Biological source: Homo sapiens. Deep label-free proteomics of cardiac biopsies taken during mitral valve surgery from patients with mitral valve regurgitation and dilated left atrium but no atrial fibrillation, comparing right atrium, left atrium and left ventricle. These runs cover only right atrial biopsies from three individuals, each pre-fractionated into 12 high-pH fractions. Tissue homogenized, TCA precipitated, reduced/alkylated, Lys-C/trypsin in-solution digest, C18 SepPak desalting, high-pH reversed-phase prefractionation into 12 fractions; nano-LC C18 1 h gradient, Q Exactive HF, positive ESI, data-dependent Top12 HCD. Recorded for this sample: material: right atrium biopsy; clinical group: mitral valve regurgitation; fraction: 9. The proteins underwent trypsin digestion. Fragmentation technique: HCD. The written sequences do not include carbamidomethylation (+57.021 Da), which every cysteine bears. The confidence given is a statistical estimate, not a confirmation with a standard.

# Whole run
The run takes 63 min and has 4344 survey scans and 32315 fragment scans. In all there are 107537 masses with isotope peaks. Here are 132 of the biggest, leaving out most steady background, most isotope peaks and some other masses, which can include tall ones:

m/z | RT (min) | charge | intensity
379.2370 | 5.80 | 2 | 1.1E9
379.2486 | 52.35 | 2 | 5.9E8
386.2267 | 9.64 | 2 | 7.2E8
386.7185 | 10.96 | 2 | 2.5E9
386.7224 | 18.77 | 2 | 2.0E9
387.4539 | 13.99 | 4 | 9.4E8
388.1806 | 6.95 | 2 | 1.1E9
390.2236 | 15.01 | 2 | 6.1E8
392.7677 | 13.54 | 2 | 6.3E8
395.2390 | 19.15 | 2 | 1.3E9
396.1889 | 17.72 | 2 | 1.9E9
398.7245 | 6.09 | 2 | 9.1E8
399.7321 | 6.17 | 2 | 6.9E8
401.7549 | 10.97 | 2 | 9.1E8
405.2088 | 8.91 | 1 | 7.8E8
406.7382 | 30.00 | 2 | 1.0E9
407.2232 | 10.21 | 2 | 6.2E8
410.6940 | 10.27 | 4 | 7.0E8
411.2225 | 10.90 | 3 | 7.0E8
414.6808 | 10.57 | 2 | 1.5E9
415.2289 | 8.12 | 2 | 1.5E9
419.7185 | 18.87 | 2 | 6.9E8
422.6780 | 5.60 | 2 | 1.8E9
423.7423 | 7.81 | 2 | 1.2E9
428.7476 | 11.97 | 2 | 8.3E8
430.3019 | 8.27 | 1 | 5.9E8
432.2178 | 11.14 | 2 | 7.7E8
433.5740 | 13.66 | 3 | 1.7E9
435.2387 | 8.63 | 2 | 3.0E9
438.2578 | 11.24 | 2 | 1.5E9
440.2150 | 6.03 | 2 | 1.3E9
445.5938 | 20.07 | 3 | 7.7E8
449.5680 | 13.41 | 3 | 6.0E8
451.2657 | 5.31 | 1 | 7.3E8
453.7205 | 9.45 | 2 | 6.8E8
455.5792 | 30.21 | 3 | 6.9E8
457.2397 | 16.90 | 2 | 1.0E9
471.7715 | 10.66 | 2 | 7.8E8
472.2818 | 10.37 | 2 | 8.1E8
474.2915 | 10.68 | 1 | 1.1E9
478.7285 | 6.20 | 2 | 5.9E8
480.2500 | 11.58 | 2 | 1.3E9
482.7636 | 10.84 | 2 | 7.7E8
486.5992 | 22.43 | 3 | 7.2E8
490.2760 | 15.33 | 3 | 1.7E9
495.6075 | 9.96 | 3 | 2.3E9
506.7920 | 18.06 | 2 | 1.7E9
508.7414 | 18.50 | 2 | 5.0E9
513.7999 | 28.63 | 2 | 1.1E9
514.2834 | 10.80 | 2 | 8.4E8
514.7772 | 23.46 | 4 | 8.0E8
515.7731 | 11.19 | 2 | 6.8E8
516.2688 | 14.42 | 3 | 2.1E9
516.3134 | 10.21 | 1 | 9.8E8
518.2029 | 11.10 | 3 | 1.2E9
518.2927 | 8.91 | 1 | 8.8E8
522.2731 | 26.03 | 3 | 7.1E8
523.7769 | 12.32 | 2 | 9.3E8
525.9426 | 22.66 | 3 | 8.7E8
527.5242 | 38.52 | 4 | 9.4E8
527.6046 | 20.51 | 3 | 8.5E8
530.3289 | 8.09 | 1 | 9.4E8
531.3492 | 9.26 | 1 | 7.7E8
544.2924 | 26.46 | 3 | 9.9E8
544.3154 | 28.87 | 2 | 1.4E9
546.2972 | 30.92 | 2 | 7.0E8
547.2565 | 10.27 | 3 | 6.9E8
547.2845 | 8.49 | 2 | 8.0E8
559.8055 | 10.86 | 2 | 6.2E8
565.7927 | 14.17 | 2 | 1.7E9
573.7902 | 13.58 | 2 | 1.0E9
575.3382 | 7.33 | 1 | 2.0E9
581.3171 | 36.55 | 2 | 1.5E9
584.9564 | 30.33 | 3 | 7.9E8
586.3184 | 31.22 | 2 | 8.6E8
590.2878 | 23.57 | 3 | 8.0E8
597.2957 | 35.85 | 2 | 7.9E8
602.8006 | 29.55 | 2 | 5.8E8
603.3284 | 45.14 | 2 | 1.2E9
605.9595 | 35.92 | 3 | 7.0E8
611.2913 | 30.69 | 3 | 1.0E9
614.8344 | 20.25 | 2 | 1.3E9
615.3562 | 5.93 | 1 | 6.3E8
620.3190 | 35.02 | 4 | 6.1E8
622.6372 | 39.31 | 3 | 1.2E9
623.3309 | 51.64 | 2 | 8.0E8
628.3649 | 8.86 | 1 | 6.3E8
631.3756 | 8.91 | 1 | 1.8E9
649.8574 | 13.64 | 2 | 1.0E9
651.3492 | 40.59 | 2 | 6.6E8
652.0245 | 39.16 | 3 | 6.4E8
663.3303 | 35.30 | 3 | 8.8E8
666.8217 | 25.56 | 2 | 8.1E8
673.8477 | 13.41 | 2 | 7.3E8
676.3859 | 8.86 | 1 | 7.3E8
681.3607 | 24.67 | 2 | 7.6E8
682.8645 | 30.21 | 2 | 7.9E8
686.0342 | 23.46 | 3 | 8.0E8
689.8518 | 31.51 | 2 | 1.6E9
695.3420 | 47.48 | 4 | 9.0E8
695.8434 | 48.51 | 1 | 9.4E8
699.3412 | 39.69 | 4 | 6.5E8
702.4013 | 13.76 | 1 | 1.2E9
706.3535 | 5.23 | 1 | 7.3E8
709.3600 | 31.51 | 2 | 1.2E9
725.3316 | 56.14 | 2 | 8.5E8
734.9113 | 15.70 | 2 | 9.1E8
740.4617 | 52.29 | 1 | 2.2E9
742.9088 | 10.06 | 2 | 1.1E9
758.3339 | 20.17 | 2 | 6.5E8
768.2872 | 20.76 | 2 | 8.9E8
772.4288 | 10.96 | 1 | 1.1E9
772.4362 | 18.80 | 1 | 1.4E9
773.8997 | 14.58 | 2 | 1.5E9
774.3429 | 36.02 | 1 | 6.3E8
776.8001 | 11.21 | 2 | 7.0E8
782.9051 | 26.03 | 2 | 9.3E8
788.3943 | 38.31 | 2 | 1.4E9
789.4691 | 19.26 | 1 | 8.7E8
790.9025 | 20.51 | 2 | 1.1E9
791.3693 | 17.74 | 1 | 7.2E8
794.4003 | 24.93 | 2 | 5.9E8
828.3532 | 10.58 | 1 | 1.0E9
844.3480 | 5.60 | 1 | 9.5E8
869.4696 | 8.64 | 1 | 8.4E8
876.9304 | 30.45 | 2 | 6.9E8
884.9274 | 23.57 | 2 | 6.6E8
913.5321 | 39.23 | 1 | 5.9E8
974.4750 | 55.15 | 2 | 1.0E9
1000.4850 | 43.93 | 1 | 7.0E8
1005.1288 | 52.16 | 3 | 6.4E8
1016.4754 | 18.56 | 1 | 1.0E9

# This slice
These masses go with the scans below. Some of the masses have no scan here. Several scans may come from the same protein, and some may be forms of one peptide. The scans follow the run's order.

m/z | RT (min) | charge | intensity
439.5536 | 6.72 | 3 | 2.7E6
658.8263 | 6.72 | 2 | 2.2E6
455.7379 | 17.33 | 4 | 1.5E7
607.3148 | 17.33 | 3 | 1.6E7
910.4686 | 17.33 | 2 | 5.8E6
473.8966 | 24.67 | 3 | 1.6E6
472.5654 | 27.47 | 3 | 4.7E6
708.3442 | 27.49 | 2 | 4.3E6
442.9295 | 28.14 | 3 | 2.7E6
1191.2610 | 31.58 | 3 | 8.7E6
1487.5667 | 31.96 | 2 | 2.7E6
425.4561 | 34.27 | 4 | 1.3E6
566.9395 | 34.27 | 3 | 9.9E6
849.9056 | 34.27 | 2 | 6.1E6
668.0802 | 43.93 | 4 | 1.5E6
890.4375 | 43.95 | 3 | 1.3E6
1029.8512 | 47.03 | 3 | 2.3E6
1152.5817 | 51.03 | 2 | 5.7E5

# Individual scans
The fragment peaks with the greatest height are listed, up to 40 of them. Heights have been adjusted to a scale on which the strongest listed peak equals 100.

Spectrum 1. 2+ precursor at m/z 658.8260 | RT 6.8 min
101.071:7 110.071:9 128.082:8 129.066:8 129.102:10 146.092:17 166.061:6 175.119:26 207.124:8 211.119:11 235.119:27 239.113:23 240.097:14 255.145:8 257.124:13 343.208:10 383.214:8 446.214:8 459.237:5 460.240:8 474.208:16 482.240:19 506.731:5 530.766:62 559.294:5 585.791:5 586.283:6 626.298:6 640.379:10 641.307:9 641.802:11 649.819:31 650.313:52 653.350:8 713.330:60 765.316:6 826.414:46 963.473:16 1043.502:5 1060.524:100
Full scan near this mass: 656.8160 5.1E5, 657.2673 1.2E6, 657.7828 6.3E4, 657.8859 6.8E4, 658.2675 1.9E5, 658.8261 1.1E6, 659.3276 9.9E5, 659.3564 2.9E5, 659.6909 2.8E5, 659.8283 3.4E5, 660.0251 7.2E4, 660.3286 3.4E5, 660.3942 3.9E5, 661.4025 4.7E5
Marked peaks:
- 175.119: y1
- 383.214: y3
- 626.298: y5
- 713.330: y6
- 826.414: y7
- 963.473: y8
- 482.240: y8^2
- 1060.524: y9
- 530.766: y9^2
- 257.124: b2
- 1043.502: y9-17
- 585.791: y10-18^2
- 586.283: y10-17^2
- 239.113: b2-18
- 240.097: b2-17
- 474.208: b4-17
- 101.071: a1
- 649.819: parent-18^2
- 650.313: parent-17^2
- 207.124: internal PH-28
- 235.119: internal PH
- 110.071: imm(H)
First choice: QQPHISNEAHR - confident, 99%

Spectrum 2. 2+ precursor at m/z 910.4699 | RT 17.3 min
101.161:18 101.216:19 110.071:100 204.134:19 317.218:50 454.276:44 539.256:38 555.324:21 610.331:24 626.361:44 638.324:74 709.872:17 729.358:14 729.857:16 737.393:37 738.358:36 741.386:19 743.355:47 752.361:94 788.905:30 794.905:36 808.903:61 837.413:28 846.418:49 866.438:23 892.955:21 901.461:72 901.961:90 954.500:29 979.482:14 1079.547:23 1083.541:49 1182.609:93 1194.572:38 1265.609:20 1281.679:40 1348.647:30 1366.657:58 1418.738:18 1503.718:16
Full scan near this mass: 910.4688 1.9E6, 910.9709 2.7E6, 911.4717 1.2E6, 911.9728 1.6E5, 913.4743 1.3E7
Marked peaks:
- 204.134: y2
- 317.218: y3
- 454.276: y4
- 555.324: y5
- 626.361: y6
- 741.386: y7
- 954.500: y9
- 1083.541: y10
- 1182.609: y11
- 1281.679: y12
- 1418.738: y13
- 709.872: y13^2
- 788.905: y15^2
- 846.418: y16^2
- 539.256: b5
- 638.324: b6
- 737.393: b7
- 866.438: b8
- 1079.547: b10
- 1194.572: b11
- 1265.609: b12
- 1366.657: b13
- 1503.718: b14
- 752.361: b14^2
- 808.903: b15^2
- 837.413: b16^2
- 1348.647: b13-18
- 743.355: b14-18^2
- 610.331: a6
- 901.461: parent-18^2
- 901.961: parent-17^2
- 110.071: imm(H)
First choice: KDGTHVVENVDATHIGK - confident, 99%

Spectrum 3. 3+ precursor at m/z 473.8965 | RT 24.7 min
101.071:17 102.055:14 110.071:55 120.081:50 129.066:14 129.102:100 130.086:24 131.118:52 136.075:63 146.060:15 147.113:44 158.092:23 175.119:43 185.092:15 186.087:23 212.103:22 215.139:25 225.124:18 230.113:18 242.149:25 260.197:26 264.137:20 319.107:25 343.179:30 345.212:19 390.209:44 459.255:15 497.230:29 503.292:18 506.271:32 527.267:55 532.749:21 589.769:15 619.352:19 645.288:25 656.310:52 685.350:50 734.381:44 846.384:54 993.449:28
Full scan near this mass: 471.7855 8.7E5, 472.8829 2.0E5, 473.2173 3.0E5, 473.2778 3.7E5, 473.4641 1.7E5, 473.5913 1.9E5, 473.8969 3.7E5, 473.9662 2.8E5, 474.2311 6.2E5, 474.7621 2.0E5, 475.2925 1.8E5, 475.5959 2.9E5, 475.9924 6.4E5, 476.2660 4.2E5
Marked peaks:
- 175.119: y1
- 390.209: y4
- 527.267: y5
- 264.137: y5^2
- 656.310: y6
- 846.384: y7
- 993.449: y8
- 497.230: y8^2
- 532.749: y9^2
- 589.769: y10^2
- 242.149: b2
- 158.092: y1-17
- 645.288: y11-17^2
- 225.124: b2-17
- 129.066: internal GA
- 186.087: internal NA
- 101.071: imm(Q)
- 102.055: imm(E)
- 110.071: imm(H)
- 120.081: imm(F)
First choice: LQNAFW[Trp->Kynurenin]EHGASR - fairly confident, 90%

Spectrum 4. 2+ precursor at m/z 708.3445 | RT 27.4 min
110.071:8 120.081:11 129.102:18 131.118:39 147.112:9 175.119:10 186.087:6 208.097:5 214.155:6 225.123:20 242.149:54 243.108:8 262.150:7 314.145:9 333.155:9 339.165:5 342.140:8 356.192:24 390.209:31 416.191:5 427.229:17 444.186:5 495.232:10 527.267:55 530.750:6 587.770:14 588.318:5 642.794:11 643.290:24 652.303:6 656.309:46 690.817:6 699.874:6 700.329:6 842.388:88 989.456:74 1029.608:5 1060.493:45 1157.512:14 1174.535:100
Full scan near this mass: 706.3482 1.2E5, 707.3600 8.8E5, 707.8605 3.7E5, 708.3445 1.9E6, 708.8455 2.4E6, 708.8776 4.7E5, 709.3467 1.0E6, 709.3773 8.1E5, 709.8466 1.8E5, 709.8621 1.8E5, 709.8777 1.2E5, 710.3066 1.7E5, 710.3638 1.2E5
Relative to scan 3, the neutral mass is about 3.99 Da lighter. Recurring here: scan 3's b2, y1, y4, y5 and y6. Moved by the same mass, divided by the ion's charge: that scan's y7 to 842.388, y8 to 989.456, y8^2 to 495.232, y9^2 to 530.750, y10^2 to 587.770.
Marked peaks:
- 175.119: y1
- 262.150: y2
- 390.209: y4
- 527.267: y5
- 656.309: y6
- 842.388: y7
- 989.456: y8
- 495.232: y8^2
- 1060.493: y9
- 530.750: y9^2
- 1174.535: y10
- 587.770: y10^2
- 242.149: b2
- 356.192: b3
- 427.229: b4
- 1157.512: y10-17
- 642.794: y11-18^2
- 643.290: y11-17^2
- 225.123: b2-17
- 339.165: b3-17
- 214.155: a2
- 186.087: internal NA
- 243.108: internal QN
- 314.145: internal QNA
- 333.155: internal NAF
- 110.071: imm(H)
- 120.081: imm(F)
First choice: LQNAFWEHGASR - confident, 99%

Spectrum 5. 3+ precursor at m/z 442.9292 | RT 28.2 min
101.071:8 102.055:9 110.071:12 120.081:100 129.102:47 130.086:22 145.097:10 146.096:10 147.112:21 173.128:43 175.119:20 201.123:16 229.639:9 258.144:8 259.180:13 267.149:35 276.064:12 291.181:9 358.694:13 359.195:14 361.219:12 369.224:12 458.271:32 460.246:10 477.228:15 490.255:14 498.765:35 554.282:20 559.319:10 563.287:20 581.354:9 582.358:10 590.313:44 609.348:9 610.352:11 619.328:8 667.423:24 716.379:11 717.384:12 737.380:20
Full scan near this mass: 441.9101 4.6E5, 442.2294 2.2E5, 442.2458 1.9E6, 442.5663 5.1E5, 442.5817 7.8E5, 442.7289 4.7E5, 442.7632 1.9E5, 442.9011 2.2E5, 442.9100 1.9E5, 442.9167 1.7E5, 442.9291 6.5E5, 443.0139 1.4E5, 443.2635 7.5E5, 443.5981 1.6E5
Marked peaks:
- 175.119: y1
- 361.219: y3
- 458.271: y4
- 229.639: y4^2
- 559.319: y5
- 101.071: imm(Q)
First choice: IQGKDLLTPVSR - leaning, 70%

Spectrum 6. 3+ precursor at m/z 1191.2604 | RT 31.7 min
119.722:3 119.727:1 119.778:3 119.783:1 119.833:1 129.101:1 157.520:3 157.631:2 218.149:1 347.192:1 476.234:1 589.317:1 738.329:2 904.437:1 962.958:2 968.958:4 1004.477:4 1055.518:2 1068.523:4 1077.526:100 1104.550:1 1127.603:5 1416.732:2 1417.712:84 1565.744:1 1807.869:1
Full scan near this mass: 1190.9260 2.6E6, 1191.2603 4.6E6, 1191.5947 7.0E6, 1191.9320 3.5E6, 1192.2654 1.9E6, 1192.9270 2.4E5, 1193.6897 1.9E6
Marked peaks: nothing assigned
First choice: no peptide assigned

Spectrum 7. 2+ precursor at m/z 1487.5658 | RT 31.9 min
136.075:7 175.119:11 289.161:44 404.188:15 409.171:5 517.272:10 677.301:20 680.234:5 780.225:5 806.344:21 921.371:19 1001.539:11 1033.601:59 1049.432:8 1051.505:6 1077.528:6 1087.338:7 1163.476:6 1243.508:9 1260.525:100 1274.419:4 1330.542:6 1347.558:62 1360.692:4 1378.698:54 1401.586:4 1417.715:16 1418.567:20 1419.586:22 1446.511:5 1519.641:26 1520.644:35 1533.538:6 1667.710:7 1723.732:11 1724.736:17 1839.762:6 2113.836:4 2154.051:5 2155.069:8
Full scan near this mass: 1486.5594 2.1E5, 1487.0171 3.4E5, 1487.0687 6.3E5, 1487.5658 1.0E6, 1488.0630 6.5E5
Marked peaks: nothing assigned
First choice: no reliable match

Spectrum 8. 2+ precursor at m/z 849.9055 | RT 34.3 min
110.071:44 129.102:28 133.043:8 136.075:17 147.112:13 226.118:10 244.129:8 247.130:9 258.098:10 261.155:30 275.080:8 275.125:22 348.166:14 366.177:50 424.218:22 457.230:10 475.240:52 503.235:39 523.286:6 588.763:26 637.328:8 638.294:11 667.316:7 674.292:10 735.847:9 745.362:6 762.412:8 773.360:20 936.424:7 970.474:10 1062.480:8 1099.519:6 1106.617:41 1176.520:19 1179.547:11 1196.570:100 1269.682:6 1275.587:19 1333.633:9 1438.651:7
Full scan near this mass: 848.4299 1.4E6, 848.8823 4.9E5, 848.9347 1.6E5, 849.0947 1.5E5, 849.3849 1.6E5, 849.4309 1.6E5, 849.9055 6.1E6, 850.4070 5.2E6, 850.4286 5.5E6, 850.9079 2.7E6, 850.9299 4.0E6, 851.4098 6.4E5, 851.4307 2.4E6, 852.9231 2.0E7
Marked peaks:
- 147.112: y1
- 261.155: y2
- 424.218: y3
- 523.286: y4
- 637.328: y5
- 970.474: y7
- 1099.519: y8
- 1196.570: y9
- 1333.633: y10
- 667.316: y10^2
- 735.847: y11^2
- 366.177: b3
- 503.235: b4
- 1062.480: b8
- 1176.520: b9
- 588.763: b9^2
- 1275.587: b10
- 638.294: b10^2
- 1438.651: b11
- 129.102: y1-18
- 244.129: y2-17
- 1179.547: y9-17
- 348.166: b3-18
- 475.240: a4
- 247.130: internal HH-28
- 275.125: internal HH
- 674.292: internal PEWFN
- 773.360: internal PEWFNV
- 110.071: imm(H)
- 136.075: imm(Y)
First choice: LDHHPEWFNVYNK - confident, 99%

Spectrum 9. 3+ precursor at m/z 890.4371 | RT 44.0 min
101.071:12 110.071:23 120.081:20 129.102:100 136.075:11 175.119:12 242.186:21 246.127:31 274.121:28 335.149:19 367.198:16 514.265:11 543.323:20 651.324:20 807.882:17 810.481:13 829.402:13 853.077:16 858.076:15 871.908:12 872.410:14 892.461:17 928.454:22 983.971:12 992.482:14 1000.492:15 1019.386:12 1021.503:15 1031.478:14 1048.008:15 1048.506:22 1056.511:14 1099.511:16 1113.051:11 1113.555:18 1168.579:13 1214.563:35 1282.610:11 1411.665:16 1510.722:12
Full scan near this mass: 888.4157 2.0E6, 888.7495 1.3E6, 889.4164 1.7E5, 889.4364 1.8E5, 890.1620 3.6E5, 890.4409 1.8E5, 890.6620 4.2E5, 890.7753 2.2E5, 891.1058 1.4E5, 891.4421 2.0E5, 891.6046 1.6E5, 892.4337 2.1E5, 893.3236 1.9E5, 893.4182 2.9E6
Marked peaks:
- 367.198: y3
- 514.265: y4
- 651.324: y5
- 892.461: y8
- 1021.503: y9
- 1168.579: y10
- 1282.610: y11
- 1411.665: y12
- 1510.722: y13
- 1099.511: y19^2
- 1214.563: y21^2
- 242.186: b2
- 1031.478: b9
- 129.102: y1-18
- 101.071: imm(Q)
- 110.071: imm(H)
- 120.081: imm(F)
- 136.075: imm(Y)
First choice: LKTEGNEQMKVENFEAAVHFYGK - confident, 99%

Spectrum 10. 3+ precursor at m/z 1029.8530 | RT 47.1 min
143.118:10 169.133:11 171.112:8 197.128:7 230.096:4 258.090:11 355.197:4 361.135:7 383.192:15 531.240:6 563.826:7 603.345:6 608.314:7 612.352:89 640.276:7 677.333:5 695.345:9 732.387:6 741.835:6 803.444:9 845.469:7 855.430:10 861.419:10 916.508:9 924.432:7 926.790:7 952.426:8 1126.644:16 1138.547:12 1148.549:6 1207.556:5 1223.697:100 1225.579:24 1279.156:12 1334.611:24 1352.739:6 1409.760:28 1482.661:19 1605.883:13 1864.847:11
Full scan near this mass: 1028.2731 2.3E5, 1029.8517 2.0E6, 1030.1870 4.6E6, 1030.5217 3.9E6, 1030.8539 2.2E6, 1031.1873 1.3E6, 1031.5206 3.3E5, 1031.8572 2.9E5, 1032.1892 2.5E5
Marked peaks:
- 603.345: y6
- 732.387: y7
- 845.469: y8
- 916.508: y9
- 1126.644: y11
- 563.826: y11^2
- 1223.697: y12
- 612.352: y12^2
- 1352.739: y13
- 1409.760: y14
- 1605.883: y16
- 803.444: y16^2
- 1279.156: y25^2
- 171.112: b2
- 531.240: b6
- 855.430: b9
- 1138.547: b12
- 1225.579: b13
- 1482.661: b15
- 741.835: b15^2
- 1864.847: b19
- 143.118: a2
- 169.133: internal PV-28
- 197.128: internal PV
- 230.096: internal PC-28
- 258.090: internal PC
- 361.135: internal SSAD
- 383.192: internal PVGE
- 608.314: internal PRAPGE
- 640.276: internal PCPVGE
First choice: AVSSADPRAPGESPCPVGEPPLALENAASLK - fairly confident, 90%

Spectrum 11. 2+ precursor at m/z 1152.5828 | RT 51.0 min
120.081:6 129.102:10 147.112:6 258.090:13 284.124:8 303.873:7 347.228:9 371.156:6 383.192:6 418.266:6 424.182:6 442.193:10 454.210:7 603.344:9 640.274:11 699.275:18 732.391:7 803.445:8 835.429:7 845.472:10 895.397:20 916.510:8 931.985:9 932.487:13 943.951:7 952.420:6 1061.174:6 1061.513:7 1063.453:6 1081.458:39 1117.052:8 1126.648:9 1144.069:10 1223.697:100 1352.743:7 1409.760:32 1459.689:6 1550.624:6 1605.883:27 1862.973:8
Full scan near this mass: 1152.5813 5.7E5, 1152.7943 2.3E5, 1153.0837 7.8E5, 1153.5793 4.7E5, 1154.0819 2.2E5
Compared with scan 10, this peptide measures about 783.39 Da lighter. Recurring here: that scan's y8, y9, y11, y12, y13, y14, y16 and y16^2. Shifted by that mass: that scan's b13 to 442.193 (b5 here), b15 to 699.275 (b7 here), b19 to 1081.458 (b11 here).
Marked peaks:
- 147.112: y1
- 347.228: y3
- 418.266: y4
- 603.344: y6
- 732.391: y7
- 845.472: y8
- 916.510: y9
- 1126.648: y11
- 1223.697: y12
- 1352.743: y13
- 1409.760: y14
- 1605.883: y16
- 803.445: y16^2
- 1862.973: y18
- 931.985: y18^2
- 1117.052: y22^2
- 442.193: b5
- 699.275: b7
- 895.397: b9
- 952.420: b10
- 1081.458: b11
- 1459.689: b15
- 129.102: y1-18
- 424.182: b5-18
- 1063.453: b11-18
- 1144.069: parent-17^2
- 258.090: internal PC
- 284.124: internal PGE
- 371.156: internal PGES
- 383.192: internal PVGE
- 454.210: internal PCPV
- 640.274: internal PCPVGE
- 932.487: y18^2 isotope
First choice: APGESPCPVGEPPLALENAASLK - confident, 99%

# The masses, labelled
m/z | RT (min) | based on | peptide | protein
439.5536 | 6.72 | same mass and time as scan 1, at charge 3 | QQPHISNEAHR | TANC1
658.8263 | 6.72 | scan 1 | QQPHISNEAHR | TANC1
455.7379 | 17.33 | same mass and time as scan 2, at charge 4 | KDGTHVVENVDATHIGK | F13A1
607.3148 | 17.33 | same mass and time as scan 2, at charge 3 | KDGTHVVENVDATHIGK | F13A1
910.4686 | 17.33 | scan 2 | KDGTHVVENVDATHIGK | F13A1
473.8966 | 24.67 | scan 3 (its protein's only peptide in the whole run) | LQNAFW[Trp->Kynurenin]EHGASR | PPP1R13L (rests on one peptide)
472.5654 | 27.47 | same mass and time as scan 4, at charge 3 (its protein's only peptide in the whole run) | LQNAFWEHGASR | PPP1R13L (rests on one peptide)
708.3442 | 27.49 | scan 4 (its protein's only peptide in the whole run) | LQNAFWEHGASR | PPP1R13L (rests on one peptide)
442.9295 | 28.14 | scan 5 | IQGKDLLTPVSR (uncertain) | FTO, if the peptide is right
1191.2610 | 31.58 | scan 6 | not assigned | -
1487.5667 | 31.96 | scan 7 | not assigned | -
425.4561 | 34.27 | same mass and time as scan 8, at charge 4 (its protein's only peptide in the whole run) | LDHHPEWFNVYNK | PCBD1 (rests on one peptide)
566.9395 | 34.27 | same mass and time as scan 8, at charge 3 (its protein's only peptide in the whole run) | LDHHPEWFNVYNK | PCBD1 (rests on one peptide)
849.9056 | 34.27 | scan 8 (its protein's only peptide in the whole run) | LDHHPEWFNVYNK | PCBD1 (rests on one peptide)
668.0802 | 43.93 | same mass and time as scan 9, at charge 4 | LKTEGNEQMKVENFEAAVHFYGK | SGTA
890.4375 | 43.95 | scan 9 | LKTEGNEQMKVENFEAAVHFYGK | SGTA
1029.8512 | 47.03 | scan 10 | AVSSADPRAPGESPCPVGEPPLALENAASLK | TACC2
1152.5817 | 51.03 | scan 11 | APGESPCPVGEPPLALENAASLK | TACC2

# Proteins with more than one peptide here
- Scans 10 and 11: 2 peptides of Transforming acidic coiled-coil-containing protein 2 (TACC2, O95359). These scans cover residues 1255-1285 of its 2948 residues.